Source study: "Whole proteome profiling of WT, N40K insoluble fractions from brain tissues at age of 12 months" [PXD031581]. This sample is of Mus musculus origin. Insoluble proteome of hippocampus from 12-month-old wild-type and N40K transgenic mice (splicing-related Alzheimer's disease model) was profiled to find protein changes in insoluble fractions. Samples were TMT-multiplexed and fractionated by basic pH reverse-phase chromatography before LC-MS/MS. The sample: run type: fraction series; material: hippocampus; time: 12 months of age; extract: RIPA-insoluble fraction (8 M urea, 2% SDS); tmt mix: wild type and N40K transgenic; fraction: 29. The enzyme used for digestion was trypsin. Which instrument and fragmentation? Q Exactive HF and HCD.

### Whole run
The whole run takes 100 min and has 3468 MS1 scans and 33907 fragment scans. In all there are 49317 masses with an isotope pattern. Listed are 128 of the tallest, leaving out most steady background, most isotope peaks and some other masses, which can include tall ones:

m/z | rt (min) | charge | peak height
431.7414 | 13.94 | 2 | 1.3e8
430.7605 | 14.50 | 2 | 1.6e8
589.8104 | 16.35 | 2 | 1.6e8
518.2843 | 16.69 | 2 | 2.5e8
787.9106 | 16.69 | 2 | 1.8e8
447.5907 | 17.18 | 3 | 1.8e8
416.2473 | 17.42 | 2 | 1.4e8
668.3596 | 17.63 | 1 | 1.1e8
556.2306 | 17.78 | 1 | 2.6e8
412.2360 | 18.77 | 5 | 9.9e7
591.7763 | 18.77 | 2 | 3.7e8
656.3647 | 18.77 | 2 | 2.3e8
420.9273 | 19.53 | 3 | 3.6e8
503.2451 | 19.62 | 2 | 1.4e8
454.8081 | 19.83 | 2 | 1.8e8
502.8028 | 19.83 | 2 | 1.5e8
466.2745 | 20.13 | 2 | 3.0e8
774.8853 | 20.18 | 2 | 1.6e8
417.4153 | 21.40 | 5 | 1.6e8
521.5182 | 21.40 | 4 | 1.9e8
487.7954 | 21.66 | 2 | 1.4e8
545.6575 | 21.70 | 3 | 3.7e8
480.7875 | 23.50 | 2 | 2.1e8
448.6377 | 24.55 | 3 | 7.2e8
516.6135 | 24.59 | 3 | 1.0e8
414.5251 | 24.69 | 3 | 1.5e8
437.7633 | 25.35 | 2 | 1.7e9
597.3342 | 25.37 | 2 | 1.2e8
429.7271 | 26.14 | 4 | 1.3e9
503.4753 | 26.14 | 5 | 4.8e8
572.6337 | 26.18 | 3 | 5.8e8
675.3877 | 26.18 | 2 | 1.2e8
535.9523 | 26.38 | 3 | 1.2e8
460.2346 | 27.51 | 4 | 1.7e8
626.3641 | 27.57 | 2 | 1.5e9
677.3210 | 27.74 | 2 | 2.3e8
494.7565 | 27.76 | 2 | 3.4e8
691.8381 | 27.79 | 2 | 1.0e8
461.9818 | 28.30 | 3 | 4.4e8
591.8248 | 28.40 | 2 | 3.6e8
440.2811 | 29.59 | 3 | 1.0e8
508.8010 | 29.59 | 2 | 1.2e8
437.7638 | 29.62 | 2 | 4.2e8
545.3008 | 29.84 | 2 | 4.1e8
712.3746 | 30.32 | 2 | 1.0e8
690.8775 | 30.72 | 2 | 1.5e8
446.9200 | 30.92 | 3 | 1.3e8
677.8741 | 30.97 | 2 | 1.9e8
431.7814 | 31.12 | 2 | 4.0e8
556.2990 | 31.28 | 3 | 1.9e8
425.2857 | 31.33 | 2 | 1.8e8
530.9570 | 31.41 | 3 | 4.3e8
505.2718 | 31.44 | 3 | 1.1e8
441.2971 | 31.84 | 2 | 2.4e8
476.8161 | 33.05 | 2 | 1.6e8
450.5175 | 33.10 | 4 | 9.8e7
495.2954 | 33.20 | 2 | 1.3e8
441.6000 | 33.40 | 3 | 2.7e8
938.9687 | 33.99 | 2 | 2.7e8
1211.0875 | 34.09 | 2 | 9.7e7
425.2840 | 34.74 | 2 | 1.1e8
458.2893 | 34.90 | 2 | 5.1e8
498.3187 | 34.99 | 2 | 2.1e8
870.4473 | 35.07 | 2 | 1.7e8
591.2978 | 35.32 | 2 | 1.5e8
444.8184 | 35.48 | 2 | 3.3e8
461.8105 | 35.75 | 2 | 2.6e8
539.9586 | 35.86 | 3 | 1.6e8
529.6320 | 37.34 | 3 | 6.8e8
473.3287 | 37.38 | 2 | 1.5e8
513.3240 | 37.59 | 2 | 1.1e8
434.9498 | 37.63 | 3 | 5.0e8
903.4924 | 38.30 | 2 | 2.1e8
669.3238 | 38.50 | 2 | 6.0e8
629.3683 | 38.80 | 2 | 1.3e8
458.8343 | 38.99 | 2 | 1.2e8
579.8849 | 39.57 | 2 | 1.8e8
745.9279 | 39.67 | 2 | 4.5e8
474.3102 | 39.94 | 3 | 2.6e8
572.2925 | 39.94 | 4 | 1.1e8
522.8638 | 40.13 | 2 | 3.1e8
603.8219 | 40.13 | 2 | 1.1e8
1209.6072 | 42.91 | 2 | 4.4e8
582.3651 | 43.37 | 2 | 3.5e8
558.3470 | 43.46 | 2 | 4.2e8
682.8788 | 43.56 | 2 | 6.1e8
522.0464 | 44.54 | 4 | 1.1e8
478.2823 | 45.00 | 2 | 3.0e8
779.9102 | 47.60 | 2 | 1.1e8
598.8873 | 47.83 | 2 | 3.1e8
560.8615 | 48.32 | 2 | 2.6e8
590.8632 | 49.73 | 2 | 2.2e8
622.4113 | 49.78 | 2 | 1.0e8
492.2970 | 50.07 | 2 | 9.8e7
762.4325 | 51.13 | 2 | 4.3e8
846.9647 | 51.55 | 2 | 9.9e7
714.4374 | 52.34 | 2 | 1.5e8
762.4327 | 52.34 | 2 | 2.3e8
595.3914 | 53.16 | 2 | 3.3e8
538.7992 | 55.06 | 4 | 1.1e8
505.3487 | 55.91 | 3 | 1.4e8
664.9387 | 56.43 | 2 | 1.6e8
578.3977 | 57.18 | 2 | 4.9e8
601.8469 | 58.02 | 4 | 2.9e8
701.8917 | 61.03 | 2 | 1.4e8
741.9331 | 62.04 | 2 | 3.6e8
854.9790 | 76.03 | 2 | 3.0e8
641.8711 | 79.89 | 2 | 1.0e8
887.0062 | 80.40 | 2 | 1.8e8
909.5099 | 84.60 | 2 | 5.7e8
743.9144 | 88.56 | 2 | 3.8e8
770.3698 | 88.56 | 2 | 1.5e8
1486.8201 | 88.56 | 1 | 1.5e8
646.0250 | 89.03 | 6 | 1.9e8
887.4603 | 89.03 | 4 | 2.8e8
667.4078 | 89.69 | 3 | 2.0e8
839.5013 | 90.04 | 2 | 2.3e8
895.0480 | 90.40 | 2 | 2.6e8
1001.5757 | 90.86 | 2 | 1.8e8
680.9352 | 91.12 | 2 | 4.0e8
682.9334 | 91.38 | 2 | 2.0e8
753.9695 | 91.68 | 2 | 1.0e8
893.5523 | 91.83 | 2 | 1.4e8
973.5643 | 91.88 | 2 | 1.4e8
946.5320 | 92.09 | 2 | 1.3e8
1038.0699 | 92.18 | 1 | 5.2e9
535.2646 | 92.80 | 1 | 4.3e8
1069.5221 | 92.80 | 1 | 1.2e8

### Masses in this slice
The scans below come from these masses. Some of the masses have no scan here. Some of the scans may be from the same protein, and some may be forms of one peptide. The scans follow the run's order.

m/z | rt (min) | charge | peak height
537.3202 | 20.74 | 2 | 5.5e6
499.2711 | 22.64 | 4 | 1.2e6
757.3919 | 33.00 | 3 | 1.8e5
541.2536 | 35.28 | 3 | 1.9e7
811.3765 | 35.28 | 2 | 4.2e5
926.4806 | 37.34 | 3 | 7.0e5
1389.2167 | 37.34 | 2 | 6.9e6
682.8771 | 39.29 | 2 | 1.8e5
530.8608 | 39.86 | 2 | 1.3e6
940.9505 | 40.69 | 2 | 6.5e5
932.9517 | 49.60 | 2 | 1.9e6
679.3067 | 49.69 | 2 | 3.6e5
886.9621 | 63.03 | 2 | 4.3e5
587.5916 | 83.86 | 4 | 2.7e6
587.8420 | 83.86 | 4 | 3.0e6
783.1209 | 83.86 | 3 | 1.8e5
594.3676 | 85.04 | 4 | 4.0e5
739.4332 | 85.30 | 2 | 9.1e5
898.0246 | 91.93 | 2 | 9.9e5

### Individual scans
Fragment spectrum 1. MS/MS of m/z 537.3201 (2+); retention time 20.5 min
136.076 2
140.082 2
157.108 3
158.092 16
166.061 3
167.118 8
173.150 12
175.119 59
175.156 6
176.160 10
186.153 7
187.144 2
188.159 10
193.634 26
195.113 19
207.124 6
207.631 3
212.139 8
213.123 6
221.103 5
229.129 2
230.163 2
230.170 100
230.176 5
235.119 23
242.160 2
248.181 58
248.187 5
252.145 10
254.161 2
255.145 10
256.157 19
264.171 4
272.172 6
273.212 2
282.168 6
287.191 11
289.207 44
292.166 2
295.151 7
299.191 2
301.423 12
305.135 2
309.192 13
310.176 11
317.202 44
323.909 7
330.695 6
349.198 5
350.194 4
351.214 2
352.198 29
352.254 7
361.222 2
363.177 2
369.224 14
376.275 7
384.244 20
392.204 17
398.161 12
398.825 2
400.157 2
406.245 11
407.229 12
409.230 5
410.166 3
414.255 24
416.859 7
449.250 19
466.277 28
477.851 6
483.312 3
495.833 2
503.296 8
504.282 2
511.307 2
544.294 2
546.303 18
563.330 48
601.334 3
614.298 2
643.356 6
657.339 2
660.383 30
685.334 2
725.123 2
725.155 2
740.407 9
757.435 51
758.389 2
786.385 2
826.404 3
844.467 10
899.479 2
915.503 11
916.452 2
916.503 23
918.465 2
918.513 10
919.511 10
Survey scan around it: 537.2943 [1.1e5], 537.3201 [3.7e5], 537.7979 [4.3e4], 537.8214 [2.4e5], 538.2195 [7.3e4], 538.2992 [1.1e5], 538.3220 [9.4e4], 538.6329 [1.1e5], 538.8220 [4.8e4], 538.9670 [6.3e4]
Top candidate: (+229.16)-SPPPPPPR
Est. probability: 99%
Source protein: SRC kinase signaling inhibitor 1 (Srcin1, Q9QWI6) (or a close relative)
Peak identities:
157.108 → y1-18
158.092 → y1-17
167.118 → PP-28 internal
175.119 → y1
195.113 → PP internal
230.170 → cleaved tag
254.161 → y2-18
255.145 → y2-17
272.172 → y2
282.168 → y5(2+)
289.207 → a1
292.166 → PPP internal
317.202 → b1
330.695 → y6(2+)
351.214 → y3-18
352.198 → y3-17
369.224 → y3
414.255 → b2
449.250 → y4-17
466.277 → y4
483.312 → a3
511.307 → b3
546.303 → y5-17
563.330 → y5
643.356 → y6-17
660.383 → y6
740.407 → y7-17
757.435 → y7

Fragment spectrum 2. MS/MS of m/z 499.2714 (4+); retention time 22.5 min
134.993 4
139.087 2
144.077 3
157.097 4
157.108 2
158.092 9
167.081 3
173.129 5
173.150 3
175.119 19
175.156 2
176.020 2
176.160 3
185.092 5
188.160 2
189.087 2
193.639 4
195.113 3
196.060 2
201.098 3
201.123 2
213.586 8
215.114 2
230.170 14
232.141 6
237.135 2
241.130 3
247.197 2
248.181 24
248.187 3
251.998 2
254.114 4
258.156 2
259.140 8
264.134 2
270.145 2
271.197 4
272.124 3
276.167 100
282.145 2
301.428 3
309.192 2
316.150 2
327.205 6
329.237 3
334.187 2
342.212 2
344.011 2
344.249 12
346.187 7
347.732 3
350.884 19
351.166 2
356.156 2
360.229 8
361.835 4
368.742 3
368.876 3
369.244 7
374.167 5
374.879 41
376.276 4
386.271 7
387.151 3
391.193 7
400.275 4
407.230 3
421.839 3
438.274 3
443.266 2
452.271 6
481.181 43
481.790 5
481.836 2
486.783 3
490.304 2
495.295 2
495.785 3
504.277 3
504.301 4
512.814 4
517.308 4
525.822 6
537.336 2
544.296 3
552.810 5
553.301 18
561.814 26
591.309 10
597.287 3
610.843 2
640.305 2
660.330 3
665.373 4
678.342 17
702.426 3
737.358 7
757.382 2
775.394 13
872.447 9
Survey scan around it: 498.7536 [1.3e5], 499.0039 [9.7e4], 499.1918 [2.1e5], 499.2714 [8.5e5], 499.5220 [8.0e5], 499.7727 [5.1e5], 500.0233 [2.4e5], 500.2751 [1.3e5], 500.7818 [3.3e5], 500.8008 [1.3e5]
Top candidate: (+229.16)-RPPRPSSDPPSSLDTR
Est. probability: 99%
Source protein: Microtubule-associated serine/threonine-protein kinase 1 (Mast1, Q9R1L5)
Peak identities:
157.097 → PS-28 internal
157.108 → y1-18
158.092 → y1-17
167.081 → PS-18 internal
173.129 → SL-28 internal
175.119 → y1
185.092 → PS internal
193.639 → b1(2+)
195.113 → PP internal
201.123 → SL internal
230.170 → cleaved tag
254.114 → PSS-18 internal
258.156 → y2-18
259.140 → y2-17
264.134 → PPS-18 internal
272.124 → PSS internal
276.167 → y2
282.145 → PPS internal
316.150 → SLD internal
360.229 → b4-17(2+)
368.742 → b4(2+)
374.167 → y3-17
374.879 → b8(3+)
386.271 → b1
387.151 → PSSD internal
391.193 → y3
407.230 → b9(3+)
452.271 → b6-17(2+)
495.295 → b7-18(2+)
495.785 → b7-17(2+)
504.277 → y4
504.301 → b7(2+)
552.810 → b8-18(2+)
553.301 → b8-17(2+)
561.814 → b8(2+)
591.309 → y5
597.287 → PPSSLD internal
640.305 → PRPSSD internal
660.330 → y6-18
678.342 → y6
757.382 → y7-18
775.394 → y7
872.447 → y8

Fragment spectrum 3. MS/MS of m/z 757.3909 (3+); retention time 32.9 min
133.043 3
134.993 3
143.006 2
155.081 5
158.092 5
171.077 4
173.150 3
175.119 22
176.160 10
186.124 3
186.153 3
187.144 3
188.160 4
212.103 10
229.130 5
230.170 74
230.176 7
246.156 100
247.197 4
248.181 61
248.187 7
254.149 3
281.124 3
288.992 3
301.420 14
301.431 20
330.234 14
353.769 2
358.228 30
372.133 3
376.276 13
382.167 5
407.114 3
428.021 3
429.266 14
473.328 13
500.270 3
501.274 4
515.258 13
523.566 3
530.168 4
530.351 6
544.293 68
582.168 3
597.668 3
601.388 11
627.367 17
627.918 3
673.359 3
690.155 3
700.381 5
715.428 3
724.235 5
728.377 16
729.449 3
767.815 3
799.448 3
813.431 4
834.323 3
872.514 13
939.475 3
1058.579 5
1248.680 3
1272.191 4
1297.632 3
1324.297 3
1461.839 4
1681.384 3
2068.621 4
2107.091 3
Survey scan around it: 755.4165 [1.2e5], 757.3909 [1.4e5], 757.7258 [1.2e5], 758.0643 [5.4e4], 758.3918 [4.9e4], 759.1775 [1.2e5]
Top candidate: (+229.16)-QADPSPNC(+57.02)LADK(+229.16)PGDAR
Est. probability: 99%
Source protein: Potassium voltage-gated channel subfamily B member 2 (Kcnb2, A6H8H5)
Peak identities:
133.043 → imm. C(cam)
155.081 → PG internal
158.092 → y1-17
175.119 → y1
212.103 → PN internal
229.130 → y2-17
230.170 → cleaved tag
246.156 → y2
330.234 → a1
358.228 → b1
372.133 → PNC(+57.02) internal
429.266 → b2
515.258 → y5
544.293 → b3
627.367 → DK(+229.16)PG internal
700.381 → a5
728.377 → b5
872.514 → y6
939.475 → b7
1058.579 → y8

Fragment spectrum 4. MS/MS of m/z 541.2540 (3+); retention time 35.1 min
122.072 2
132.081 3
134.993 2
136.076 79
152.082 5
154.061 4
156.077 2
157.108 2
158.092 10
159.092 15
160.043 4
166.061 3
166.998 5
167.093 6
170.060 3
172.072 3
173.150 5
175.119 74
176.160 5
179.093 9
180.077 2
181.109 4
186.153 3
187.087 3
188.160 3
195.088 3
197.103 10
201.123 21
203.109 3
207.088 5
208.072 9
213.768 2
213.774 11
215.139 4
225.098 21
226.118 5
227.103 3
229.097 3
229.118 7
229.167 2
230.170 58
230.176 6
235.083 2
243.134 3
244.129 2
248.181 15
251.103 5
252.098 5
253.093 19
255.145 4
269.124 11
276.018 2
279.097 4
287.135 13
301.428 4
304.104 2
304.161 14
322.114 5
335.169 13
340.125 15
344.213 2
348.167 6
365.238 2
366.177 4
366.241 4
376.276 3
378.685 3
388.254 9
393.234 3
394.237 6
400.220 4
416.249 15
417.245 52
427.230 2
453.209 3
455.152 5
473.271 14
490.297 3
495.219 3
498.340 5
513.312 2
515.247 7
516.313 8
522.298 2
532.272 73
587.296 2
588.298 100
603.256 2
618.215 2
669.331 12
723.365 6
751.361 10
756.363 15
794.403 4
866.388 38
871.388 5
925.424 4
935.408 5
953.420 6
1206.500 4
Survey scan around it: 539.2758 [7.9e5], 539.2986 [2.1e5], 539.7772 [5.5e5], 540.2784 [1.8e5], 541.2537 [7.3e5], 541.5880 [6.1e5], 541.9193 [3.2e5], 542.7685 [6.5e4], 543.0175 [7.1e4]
Top candidate: (+229.16)-WGDYDSHDIER
Est. probability: 99%
Source protein: Pre-mRNA-processing-splicing factor 8 (Prpf8, Q99PV0)
Peak identities:
136.076 → imm. Y
157.108 → y1-18
158.092 → y1-17
159.092 → imm. W
175.119 → y1
197.103 → SH-28 internal
201.123 → DI-28 internal
207.088 → SH-18 internal
215.139 → IE-28 internal
225.098 → SH internal
229.118 → DI internal
230.170 → cleaved tag
243.134 → IE internal
251.103 → DY-28 internal
253.093 → HD internal
279.097 → DY internal
287.135 → y2-17
304.161 → y2
322.114 → DSH-18 internal
335.169 → y5(2+)
340.125 → DSH internal
366.177 → HDI internal
378.685 → y6(2+)
388.254 → a1
400.220 → y3-17
416.249 → b1
417.245 → y3
453.209 → SHDI internal
455.152 → DSHD internal
473.271 → b2
495.219 → HDIE internal
515.247 → y4-17
532.272 → y4
588.298 → b3
603.256 → b8(2+)
669.331 → y5
723.365 → a4
751.361 → b4
756.363 → y6
866.388 → b5
871.388 → y7
925.424 → a6
935.408 → b6-18
953.420 → b6
1206.500 → y10

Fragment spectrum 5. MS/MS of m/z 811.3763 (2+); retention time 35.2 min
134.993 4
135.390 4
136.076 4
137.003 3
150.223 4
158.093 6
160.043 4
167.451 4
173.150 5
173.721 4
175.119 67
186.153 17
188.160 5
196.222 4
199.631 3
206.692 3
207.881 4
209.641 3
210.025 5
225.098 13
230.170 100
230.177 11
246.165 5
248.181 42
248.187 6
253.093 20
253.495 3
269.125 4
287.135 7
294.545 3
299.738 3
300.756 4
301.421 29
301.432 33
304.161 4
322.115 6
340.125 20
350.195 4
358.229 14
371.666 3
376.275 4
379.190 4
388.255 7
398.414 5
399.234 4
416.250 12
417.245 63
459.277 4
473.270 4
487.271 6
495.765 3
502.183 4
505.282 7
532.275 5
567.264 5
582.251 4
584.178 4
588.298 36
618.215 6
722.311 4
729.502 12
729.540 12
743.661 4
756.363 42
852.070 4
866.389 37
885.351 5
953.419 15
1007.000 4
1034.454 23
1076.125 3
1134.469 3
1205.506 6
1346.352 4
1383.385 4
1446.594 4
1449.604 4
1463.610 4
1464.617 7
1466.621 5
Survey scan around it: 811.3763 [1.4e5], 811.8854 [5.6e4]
The same neutral mass as scan 4, at another charge and at about the same time. The peaks in common include scan 4's b3, b5, b6, y1, y2, y3, y4 and y6.
Top candidate: (+229.16)-WGDYDSHDIER
Est. probability: 99%
Source protein: Pre-mRNA-processing-splicing factor 8 (Prpf8, Q99PV0)
Peak identities:
136.076 → imm. Y
158.093 → y1-17
175.119 → y1
230.170 → cleaved tag
287.135 → y2-17
304.161 → y2
322.115 → DSH-18 internal
340.125 → DSH internal
388.255 → a1
399.234 → y3-18
416.250 → b1
417.245 → y3
473.270 → b2
532.275 → y4
588.298 → b3
756.363 → y6
866.389 → b5
953.419 → b6
1034.454 → y8
1205.506 → b8

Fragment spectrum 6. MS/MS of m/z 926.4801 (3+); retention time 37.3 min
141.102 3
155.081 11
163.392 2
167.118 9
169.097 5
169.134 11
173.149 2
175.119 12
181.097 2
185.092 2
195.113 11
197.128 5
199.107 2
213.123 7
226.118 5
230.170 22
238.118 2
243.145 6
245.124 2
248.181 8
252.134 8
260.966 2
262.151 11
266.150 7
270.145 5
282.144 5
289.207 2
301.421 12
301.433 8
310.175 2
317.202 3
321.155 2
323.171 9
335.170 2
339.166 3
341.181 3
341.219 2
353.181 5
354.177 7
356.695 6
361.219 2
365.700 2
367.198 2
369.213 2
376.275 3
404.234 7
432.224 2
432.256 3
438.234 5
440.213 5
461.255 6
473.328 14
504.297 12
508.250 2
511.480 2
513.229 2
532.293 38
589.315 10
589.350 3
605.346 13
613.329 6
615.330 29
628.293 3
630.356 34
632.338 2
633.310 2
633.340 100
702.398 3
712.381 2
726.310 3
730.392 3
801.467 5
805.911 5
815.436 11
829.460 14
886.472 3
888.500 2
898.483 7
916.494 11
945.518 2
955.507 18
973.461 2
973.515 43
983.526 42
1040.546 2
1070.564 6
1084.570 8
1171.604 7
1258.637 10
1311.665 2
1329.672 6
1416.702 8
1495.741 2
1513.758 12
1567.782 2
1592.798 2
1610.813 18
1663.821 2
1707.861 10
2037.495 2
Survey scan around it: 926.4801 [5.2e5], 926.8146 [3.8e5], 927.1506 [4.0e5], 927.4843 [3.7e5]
Top candidate: (+229.16)-SSGATPVSGPPPPSASSTPAGQPTAVSR
Est. probability: 99%
Source protein: SRC kinase signaling inhibitor 1 (Srcin1, Q9QWI6)
Peak identities:
141.102 → PA-28 internal
155.081 → GP internal
167.118 → PP-28 internal
169.097 → PA internal
169.134 → PV-28 internal
175.119 → y1
181.097 → TP-18 internal
185.092 → PS internal
195.113 → PP internal
197.128 → PV internal
199.107 → TP internal
226.118 → QP internal
230.170 → cleaved tag
245.124 → y2-17
252.134 → GPP internal
262.151 → y2
270.145 → ATP internal
282.144 → PPS internal
289.207 → a1
317.202 → b1
339.166 → SGPP internal
341.181 → PVSG internal
353.181 → PPSA internal
354.177 → PAGQ internal
361.219 → y3
369.213 → ATPV internal
404.234 → b2
432.256 → y4
438.234 → PVSGP internal
440.213 → PPSAS internal
461.255 → b3
504.297 → a4
532.293 → b4
605.346 → a5
613.329 → y6-17
615.330 → b5-18
630.356 → y6
633.340 → b5
702.398 → a6
712.381 → b6-18
730.392 → b6
801.467 → a7
805.911 → y17(2+)
815.436 → y8
829.460 → b7
886.472 → y9
888.500 → a8
898.483 → b8-18
916.494 → b8
945.518 → a9
955.507 → b9-18
973.515 → b9
983.526 → y10
1070.564 → b10
1084.570 → y11
1171.604 → y12
1258.637 → y13
1311.665 → y14-18
1329.672 → y14
1416.702 → y15
1495.741 → y16-18
1513.758 → y16
1592.798 → y17-18
1610.813 → y17
1707.861 → y18

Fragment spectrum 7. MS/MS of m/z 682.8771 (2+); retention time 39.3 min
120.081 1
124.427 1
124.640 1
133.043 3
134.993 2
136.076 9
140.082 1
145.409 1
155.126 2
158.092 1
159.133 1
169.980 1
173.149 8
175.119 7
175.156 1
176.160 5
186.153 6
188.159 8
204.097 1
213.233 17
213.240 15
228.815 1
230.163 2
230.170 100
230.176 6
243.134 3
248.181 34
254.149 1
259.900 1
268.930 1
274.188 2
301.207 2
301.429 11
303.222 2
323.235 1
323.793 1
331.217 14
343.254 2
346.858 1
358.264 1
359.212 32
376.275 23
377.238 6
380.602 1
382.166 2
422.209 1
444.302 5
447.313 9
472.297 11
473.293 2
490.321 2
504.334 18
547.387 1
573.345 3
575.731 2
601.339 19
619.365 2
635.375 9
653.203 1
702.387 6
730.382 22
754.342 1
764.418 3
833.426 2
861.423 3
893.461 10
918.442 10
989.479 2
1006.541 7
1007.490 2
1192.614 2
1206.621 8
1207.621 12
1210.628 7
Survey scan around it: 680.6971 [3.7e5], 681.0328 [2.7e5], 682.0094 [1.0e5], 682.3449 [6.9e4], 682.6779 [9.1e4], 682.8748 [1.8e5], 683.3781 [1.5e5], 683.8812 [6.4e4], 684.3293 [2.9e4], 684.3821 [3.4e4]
Top candidate: (+229.16)-ELEEMGAK(+229.16)
Est. probability: 99%
Source protein: Cytosolic carboxypeptidase 1 (Agtpbp1, Q641K1)
Peak identities:
230.170 → cleaved tag
331.217 → a1
358.264 → y1-18
359.212 → b1
376.275 → y1
444.302 → a2
447.313 → y2
472.297 → b2
504.334 → y3
573.345 → a3
601.339 → b3
635.375 → y4
702.387 → a4
730.382 → b4
764.418 → y5
833.426 → a5
861.423 → b5
893.461 → y6
918.442 → b6
989.479 → b7
1006.541 → y7

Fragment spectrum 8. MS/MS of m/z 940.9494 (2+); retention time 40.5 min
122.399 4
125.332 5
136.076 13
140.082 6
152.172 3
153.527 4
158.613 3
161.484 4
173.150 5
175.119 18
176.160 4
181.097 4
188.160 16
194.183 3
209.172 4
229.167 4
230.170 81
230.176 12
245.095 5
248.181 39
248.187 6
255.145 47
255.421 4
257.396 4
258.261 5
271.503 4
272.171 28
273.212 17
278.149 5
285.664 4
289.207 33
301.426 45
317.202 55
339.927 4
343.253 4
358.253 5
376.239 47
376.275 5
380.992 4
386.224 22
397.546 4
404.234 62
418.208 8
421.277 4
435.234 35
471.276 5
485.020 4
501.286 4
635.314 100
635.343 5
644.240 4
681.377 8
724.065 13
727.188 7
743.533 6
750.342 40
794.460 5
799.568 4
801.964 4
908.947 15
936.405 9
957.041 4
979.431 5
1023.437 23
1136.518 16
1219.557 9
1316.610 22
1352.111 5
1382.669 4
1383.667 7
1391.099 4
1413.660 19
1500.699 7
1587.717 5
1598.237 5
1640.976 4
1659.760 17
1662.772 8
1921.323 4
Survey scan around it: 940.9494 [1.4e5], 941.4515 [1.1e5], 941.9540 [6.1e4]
Top candidate: (+229.16)-SSPPM(+15.99)LSADDAEYPR
Est. probability: 99%
Source protein: SRC kinase signaling inhibitor 1 (Srcin1, Q9QWI6)
Peak identities:
136.076 → imm. Y
175.119 → y1
230.170 → cleaved tag
245.095 → PM(+15.99) internal
255.145 → y2-17
272.171 → y2
289.207 → a1
317.202 → b1
376.239 → a2
386.224 → b2-18
404.234 → b2
418.208 → y3-17
435.234 → y3
501.286 → b3
635.314 → y5
681.377 → b5-64
750.342 → y6
794.460 → b6-64
908.947 → precursor-64(2+)
936.405 → y8
1023.437 → y9
1136.518 → y10
1219.557 → y11-64
1316.610 → y12-64
1382.669 → b12-64
1383.667 → b12-64+i
1413.660 → y13-64
1500.699 → y14-64

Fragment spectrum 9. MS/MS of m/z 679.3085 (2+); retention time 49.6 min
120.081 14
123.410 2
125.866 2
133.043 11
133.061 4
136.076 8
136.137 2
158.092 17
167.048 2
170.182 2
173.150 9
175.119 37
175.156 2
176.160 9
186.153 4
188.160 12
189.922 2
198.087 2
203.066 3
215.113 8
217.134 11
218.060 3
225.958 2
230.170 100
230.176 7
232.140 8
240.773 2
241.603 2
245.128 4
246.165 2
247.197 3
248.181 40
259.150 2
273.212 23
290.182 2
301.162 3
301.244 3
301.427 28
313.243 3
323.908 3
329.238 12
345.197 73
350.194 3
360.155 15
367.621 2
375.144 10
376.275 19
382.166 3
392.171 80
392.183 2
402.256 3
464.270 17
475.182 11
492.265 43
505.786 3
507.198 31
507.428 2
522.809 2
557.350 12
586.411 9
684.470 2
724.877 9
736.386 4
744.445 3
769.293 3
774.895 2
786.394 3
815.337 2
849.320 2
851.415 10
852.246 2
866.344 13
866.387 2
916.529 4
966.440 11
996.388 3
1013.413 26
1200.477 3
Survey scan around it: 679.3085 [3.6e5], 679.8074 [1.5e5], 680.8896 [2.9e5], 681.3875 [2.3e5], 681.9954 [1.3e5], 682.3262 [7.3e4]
Top candidate: (+229.16)-DFPFDDC(+57.02)GR
Est. probability: 99%
Source protein: L-fucose kinase (Fcsk, Q7TMC8)
Peak identities:
120.081 → imm. F
133.043 → imm. C(cam)
158.092 → y1-17
175.119 → y1
215.113 → y2-17
217.134 → FP-28 internal
218.060 → C(+57.02)G internal
230.170 → cleaved tag
232.140 → y2
245.128 → FP internal
345.197 → b1
360.155 → PFD internal
375.144 → y3-17
392.171 → y3
464.270 → a2
475.182 → PFDD internal
492.265 → b2
507.198 → y4
736.386 → b4
769.293 → y6
849.320 → y7-17
851.415 → b5
866.344 → y7
966.440 → b6
996.388 → y8-17
1013.413 → y8

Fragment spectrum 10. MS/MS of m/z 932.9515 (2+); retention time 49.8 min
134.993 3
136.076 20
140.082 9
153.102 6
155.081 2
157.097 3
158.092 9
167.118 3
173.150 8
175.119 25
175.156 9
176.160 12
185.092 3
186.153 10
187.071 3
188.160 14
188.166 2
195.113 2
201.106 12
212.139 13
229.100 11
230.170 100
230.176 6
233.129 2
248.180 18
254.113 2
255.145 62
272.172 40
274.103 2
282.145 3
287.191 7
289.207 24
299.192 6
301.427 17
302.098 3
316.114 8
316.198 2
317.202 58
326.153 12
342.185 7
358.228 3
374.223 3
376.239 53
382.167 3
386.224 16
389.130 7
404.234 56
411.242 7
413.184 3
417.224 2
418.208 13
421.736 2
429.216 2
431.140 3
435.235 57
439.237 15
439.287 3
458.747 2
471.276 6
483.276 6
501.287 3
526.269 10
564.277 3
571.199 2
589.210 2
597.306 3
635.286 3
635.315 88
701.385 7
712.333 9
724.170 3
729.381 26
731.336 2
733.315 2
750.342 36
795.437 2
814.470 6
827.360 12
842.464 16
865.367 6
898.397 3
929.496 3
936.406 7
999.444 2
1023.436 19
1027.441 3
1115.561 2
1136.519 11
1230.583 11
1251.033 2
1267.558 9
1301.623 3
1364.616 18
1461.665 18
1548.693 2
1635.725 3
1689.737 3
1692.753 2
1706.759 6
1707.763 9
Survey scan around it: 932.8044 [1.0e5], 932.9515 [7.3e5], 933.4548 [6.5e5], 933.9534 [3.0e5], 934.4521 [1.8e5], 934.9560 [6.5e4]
Relative to scan 8, this peptide measures about 16.00 Da lighter. The peaks in common include scan 8's y1, y2, y3, y5, y6, y8, y9 and y10.
Top candidate: (+229.16)-SSPPMLSADDAEYPR
Est. probability: 99%
Source protein: SRC kinase signaling inhibitor 1 (Srcin1, Q9QWI6)
Peak identities:
136.076 → imm. Y
157.097 → SP-28 internal
158.092 → y1-17
167.118 → PP-28 internal
175.119 → y1
185.092 → SP internal
187.071 → AD internal
195.113 → PP internal
201.106 → PM-28 internal
229.100 → PM internal
230.170 → cleaved tag
255.145 → y2-17
272.172 → y2
274.103 → SAD internal
282.145 → SPP internal
289.207 → a1
302.098 → ADD internal
316.114 → DAE internal
317.202 → b1
326.153 → PPM internal
342.185 → PML internal
376.239 → a2
386.224 → b2-18
389.130 → SADD internal
404.234 → b2
413.184 → SPPM internal
417.224 → y3-18
418.208 → y3-17
429.216 → PMLS internal
431.140 → DDAE internal
435.235 → y3
439.237 → PPML internal
483.276 → b3-18
501.287 → b3
526.269 → PPMLS internal
564.277 → y4
597.306 → PPMLSA internal
635.315 → y5
701.385 → a5
729.381 → b5
731.336 → y13(2+)
733.315 → y6-17
750.342 → y6
814.470 → a6
842.464 → b6
865.367 → y7
929.496 → b7
936.406 → y8
1023.436 → y9
1115.561 → b9
1136.519 → y10
1230.583 → b10
1267.558 → y11
1301.623 → b11
1364.616 → y12
1461.665 → y13
1548.693 → y14

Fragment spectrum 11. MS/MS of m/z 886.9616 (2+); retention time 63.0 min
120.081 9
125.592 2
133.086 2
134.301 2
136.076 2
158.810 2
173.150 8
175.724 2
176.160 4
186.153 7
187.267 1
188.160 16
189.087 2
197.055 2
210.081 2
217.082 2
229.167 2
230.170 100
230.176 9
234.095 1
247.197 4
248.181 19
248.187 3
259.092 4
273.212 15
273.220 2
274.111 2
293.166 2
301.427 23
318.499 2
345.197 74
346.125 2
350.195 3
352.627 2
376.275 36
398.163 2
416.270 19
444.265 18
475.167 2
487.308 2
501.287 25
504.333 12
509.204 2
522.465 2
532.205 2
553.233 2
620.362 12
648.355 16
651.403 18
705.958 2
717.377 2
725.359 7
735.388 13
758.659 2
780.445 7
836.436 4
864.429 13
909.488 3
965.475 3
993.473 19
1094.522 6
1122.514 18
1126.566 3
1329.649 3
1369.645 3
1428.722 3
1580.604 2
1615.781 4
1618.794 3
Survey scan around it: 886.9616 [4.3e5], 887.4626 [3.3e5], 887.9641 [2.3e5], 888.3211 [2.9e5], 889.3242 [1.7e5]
Top candidate: (+229.16)-DVGFSEEEFQK(+229.16)
Est. probability: 99%
Source protein: RILP-like protein 1 (Rilpl1, Q9JJC6)
Peak identities:
120.081 → imm. F
189.087 → SE-28 internal
217.082 → SE internal
230.170 → cleaved tag
259.092 → EE internal
345.197 → b1
346.125 → SEE internal
376.275 → y1
416.270 → a2
444.265 → b2
475.167 → SEEE internal
487.308 → y2-17
501.287 → b3
504.333 → y2
620.362 → a4
648.355 → b4
651.403 → y3
717.377 → b5-18
735.388 → b5
780.445 → y4
836.436 → a6
864.429 → b6
909.488 → y5
965.475 → a7
993.473 → b7
1094.522 → a8
1122.514 → b8
1329.649 → y9
1428.722 → y10

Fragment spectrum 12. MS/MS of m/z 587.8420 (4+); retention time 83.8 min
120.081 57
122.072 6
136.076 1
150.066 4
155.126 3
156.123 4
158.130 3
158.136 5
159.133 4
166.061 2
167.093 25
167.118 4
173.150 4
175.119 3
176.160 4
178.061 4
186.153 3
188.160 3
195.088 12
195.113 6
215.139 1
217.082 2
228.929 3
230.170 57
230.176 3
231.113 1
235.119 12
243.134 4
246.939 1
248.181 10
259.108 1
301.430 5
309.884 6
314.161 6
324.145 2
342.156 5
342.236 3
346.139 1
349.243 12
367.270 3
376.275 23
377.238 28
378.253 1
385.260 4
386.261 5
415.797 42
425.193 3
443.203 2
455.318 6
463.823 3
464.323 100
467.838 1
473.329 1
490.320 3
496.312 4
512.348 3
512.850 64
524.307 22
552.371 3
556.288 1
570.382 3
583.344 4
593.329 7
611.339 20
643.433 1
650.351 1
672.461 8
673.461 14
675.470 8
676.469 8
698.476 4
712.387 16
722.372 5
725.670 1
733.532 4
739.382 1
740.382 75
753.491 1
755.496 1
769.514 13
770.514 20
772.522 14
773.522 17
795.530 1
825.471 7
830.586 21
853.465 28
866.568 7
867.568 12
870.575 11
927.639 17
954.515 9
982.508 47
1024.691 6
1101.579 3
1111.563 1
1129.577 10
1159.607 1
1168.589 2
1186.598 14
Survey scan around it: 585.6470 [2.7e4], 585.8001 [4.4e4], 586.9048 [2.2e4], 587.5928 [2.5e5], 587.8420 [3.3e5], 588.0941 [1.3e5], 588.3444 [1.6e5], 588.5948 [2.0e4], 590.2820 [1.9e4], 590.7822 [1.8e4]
Top candidate: (+229.16)-FFSELEFGHPPPK(+229.16)K(+229.16) with an M+1 precursor
Est. probability: 99%
Source protein: Isoform 2 of Sorbin and SH3 domain-containing protein 2 (Sorbs2, Q3UTJ2-2) (or a close relative)
Peak identities:
120.081 → imm. F
167.093 → GH-28 internal
167.118 → PP-28 internal
195.088 → GH internal
195.113 → PP internal
215.139 → EL-28 internal
217.082 → SE internal
230.170 → cleaved tag
235.119 → HP internal
243.134 → EL internal
309.884 → y4(3+)
342.156 → FGH internal
342.236 → y5(3+)
349.243 → a1
367.270 → y2(2+)
376.275 → y1
377.238 → b1
415.797 → y3(2+)
455.318 → PK(+229.16) internal
464.323 → y4(2+)
496.312 → a2
512.850 → y5(2+)
524.307 → b2
552.371 → PPK(+229.16) internal
593.329 → b3-18
611.339 → b3
712.387 → a4
722.372 → b4-18
733.532 → y2
740.382 → b4
825.471 → a5
830.586 → y3
853.465 → b5
927.639 → y4
954.515 → a6
982.508 → b6
1024.691 → y5
1101.579 → a7
1111.563 → b7-18
1129.577 → b7
1168.589 → b8-18
1186.598 → b8

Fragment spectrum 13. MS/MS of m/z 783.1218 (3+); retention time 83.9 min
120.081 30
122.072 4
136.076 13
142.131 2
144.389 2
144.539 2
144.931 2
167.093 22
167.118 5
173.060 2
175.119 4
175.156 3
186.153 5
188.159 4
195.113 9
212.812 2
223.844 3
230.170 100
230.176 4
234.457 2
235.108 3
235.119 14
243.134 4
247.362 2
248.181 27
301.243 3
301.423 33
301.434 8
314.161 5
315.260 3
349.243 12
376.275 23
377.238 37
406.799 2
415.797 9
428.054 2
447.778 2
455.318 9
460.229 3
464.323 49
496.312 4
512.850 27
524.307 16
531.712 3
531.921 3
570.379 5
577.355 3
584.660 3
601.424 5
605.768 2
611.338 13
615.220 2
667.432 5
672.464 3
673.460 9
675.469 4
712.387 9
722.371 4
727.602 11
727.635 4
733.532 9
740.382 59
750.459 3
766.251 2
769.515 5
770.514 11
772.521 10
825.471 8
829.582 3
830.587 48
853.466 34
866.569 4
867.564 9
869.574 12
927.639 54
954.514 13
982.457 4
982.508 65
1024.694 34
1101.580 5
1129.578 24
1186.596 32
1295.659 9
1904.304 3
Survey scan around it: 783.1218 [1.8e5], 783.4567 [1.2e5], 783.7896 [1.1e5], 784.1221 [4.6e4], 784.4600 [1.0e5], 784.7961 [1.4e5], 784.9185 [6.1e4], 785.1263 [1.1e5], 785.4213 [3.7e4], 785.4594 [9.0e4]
Top candidate: (+229.16)-FFSELEFGHPPPK(+229.16)K(+229.16)
Est. probability: 99%
Source protein: Isoform 2 of Sorbin and SH3 domain-containing protein 2 (Sorbs2, Q3UTJ2-2) (or a close relative)
Peak identities:
120.081 → imm. F
167.118 → PP-28 internal
195.113 → PP internal
230.170 → cleaved tag
235.108 → FS internal
235.119 → HP internal
243.134 → EL internal
349.243 → a1
376.275 → y1
377.238 → b1
415.797 → y3(2+)
455.318 → PK(+229.16) internal
464.323 → y4(2+)
496.312 → a2
512.850 → y5(2+)
524.307 → b2
611.338 → b3
712.387 → a4
722.371 → b4-18
733.532 → y2
740.382 → b4
825.471 → a5
830.587 → y3
853.466 → b5
927.639 → y4
954.514 → a6
982.508 → b6
1024.694 → y5
1101.580 → a7
1129.578 → b7
1186.596 → b8

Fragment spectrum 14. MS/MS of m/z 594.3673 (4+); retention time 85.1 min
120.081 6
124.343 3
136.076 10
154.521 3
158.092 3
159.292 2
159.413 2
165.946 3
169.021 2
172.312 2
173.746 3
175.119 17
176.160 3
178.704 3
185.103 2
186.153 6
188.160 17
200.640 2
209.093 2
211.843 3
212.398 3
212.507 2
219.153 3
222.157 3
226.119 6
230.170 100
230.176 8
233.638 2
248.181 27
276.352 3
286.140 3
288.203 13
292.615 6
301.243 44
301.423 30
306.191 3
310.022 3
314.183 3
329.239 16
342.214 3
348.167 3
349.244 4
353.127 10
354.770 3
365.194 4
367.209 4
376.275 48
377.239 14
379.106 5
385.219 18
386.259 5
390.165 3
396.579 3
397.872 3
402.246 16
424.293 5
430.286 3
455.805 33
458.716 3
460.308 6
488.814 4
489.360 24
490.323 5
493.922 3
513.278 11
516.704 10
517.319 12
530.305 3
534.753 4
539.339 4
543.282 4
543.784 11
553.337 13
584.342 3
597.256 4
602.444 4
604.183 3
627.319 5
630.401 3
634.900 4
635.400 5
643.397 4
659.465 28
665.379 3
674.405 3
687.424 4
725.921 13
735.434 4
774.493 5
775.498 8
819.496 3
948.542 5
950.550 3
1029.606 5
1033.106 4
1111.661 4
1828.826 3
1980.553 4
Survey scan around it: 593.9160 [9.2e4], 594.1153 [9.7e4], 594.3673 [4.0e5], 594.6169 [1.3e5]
Top candidate: (+229.16)-FLK(+229.16)EEPQRLDGLLK(+229.16) with an M+1 precursor
Est. probability: 98%
Source protein: SRC kinase signaling inhibitor 1 (Srcin1, Q9QWI6)
Peak identities:
120.081 → imm. F
230.170 → cleaved tag
286.140 → LDG internal
349.244 → a1
376.275 → y1
377.239 → b1
385.219 → RLD internal
424.293 → b3(2+)
488.814 → b4(2+)
489.360 → y2
490.323 → b2
513.278 → QRLD internal
553.337 → b5(2+)
602.444 → y3
634.900 → y9(2+)
635.400 → y9(2+)+i
659.465 → y4
735.434 → b8-17(2+)
774.493 → y5
775.498 → y5+i

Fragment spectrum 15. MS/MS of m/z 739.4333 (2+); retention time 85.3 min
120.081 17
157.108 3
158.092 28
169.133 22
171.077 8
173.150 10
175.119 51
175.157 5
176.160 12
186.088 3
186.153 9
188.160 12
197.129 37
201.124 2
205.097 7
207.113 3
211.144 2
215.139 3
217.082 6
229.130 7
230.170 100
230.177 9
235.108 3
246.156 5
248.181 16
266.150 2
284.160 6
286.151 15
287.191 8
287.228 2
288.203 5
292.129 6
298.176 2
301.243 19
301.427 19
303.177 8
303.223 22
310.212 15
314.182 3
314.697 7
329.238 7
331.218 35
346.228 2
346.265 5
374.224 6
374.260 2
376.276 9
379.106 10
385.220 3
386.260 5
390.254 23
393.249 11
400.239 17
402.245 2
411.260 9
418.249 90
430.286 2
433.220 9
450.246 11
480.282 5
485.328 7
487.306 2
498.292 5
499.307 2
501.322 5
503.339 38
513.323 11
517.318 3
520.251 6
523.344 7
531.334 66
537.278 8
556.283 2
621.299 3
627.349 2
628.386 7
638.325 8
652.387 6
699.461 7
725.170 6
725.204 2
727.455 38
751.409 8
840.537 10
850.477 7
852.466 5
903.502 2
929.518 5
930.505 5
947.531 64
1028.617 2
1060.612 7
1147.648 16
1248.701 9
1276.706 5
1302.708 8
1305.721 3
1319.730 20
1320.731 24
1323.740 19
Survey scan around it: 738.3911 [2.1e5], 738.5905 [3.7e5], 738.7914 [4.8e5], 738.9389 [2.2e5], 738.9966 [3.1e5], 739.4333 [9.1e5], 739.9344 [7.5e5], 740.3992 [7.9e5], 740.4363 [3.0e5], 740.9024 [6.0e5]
Top candidate: (+229.16)-TSIPVLTSFGAR
Est. probability: 99%
Source protein: SRC kinase signaling inhibitor 1 (Srcin1, Q9QWI6)
Peak identities:
120.081 → imm. F
157.108 → y1-18
158.092 → y1-17
169.133 → PV-28 internal
175.119 → y1
197.129 → PV internal
201.124 → SI internal
205.097 → FG internal
207.113 → SF-28 internal
211.144 → IP internal
215.139 → LT internal
229.130 → y2-17
230.170 → cleaved tag
235.108 → SF internal
246.156 → y2
286.151 → y3-17
292.129 → SFG internal
298.176 → SIP internal
303.177 → y3
303.223 → a1
310.212 → IPV internal
331.218 → b1
390.254 → a2
400.239 → b2-18
411.260 → PVLT internal
418.249 → b2
433.220 → y4-17
450.246 → y4
498.292 → PVLTS internal
503.339 → a3
513.323 → b3-18
520.251 → y5-17
531.334 → b3
537.278 → y5
621.299 → y6-17
628.386 → b4
638.325 → y6
699.461 → a5
727.455 → b5
751.409 → y7
840.537 → b6
850.477 → y8
929.518 → y9-18
930.505 → y9-17
947.531 → y9
1028.617 → b8
1060.612 → y10
1147.648 → y11

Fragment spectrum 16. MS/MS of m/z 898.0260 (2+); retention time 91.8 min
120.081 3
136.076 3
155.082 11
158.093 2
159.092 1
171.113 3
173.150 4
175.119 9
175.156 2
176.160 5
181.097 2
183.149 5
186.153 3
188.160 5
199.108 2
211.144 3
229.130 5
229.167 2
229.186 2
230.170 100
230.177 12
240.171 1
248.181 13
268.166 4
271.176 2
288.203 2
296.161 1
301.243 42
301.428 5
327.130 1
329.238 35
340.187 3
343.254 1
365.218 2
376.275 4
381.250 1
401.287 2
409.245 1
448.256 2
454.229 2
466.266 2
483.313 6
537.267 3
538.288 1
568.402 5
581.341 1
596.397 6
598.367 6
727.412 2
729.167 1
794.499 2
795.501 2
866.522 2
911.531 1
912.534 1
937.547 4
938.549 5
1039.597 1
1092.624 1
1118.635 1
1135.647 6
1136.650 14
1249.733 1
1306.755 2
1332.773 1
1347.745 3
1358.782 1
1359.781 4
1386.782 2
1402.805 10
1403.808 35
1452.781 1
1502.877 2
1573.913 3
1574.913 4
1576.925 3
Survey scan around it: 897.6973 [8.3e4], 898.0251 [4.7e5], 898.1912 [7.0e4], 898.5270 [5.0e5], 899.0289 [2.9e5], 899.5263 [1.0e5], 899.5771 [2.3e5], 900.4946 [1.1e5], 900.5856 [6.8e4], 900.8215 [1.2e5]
Top candidate: (+229.16)-VPGLPTPIENM(+15.99)ILR
Est. probability: 99%
Source protein: Pre-mRNA-processing-splicing factor 8 (Prpf8, Q99PV0)
Peak identities:
158.093 → y1-17
175.119 → y1
230.170 → cleaved tag
268.166 → PGL internal
271.176 → y2-17
288.203 → y2
296.161 → PTP internal
301.243 → a1
329.238 → b1
340.187 → PIE internal
365.218 → PGLP internal
401.287 → y3
409.245 → LPTP internal
454.229 → PIEN internal
466.266 → PGLPT internal
483.313 → b3
538.288 → PTPIE internal
568.402 → a4
596.397 → b4
598.367 → y5-64
727.412 → y6-64
794.499 → b6
937.547 → y8-64
1135.647 → y10-64
1402.805 → y13-64

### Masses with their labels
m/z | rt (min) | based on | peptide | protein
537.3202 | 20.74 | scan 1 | (+229.16)-SPPPPPPR | Srcin1 (or a close relative)
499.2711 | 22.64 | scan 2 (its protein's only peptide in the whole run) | (+229.16)-RPPRPSSDPPSSLDTR | Mast1 (rests on one peptide)
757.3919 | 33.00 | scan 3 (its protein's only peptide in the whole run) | (+229.16)-QADPSPNC(+57.02)LADK(+229.16)PGDAR | Kcnb2 (rests on one peptide)
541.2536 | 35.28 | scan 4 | (+229.16)-WGDYDSHDIER | Prpf8
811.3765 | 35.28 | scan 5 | (+229.16)-WGDYDSHDIER | Prpf8
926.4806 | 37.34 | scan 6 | (+229.16)-SSGATPVSGPPPPSASSTPAGQPTAVSR | Srcin1
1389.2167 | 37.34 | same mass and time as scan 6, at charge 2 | (+229.16)-SSGATPVSGPPPPSASSTPAGQPTAVSR | Srcin1
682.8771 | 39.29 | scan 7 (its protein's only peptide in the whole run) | (+229.16)-ELEEMGAK(+229.16) | Agtpbp1 (rests on one peptide)
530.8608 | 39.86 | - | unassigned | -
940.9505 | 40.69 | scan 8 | (+229.16)-SSPPM(+15.99)LSADDAEYPR | Srcin1
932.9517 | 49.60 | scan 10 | (+229.16)-SSPPMLSADDAEYPR | Srcin1
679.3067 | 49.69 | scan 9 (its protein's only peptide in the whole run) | (+229.16)-DFPFDDC(+57.02)GR | Fcsk (rests on one peptide)
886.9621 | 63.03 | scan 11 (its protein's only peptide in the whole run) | (+229.16)-DVGFSEEEFQK(+229.16) | Rilpl1 (rests on one peptide)
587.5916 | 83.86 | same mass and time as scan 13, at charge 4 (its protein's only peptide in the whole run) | (+229.16)-FFSELEFGHPPPK(+229.16)K(+229.16) | Sorbs2 (or a close relative) (rests on one peptide)
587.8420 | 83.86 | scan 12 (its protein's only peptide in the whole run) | (+229.16)-FFSELEFGHPPPK(+229.16)K(+229.16) with an M+1 precursor | Sorbs2 (or a close relative) (rests on one peptide)
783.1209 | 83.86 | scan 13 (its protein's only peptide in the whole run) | (+229.16)-FFSELEFGHPPPK(+229.16)K(+229.16) | Sorbs2 (or a close relative) (rests on one peptide)
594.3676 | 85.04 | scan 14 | (+229.16)-FLK(+229.16)EEPQRLDGLLK(+229.16) with an M+1 precursor | Srcin1
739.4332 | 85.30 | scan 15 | (+229.16)-TSIPVLTSFGAR | Srcin1
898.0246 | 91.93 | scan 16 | (+229.16)-VPGLPTPIENM(+15.99)ILR | Prpf8

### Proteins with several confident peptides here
- Scans 1, 6, 8, 10, 14 and 15: 5 peptides of SRC kinase signaling inhibitor 1 (Srcin1, Q9QWI6). These scans cover residues 46-60, 687-714, 867-880, 1070-1077 and 1233-1244 of its 1250 residues. 1 of the peptides could also come from a close relative.
- Scans 4, 5 and 16: 2 peptides of Pre-mRNA-processing-splicing factor 8 (Prpf8, Q99PV0). These scans cover residues 728-741 and 1668-1678 of its 2335 residues.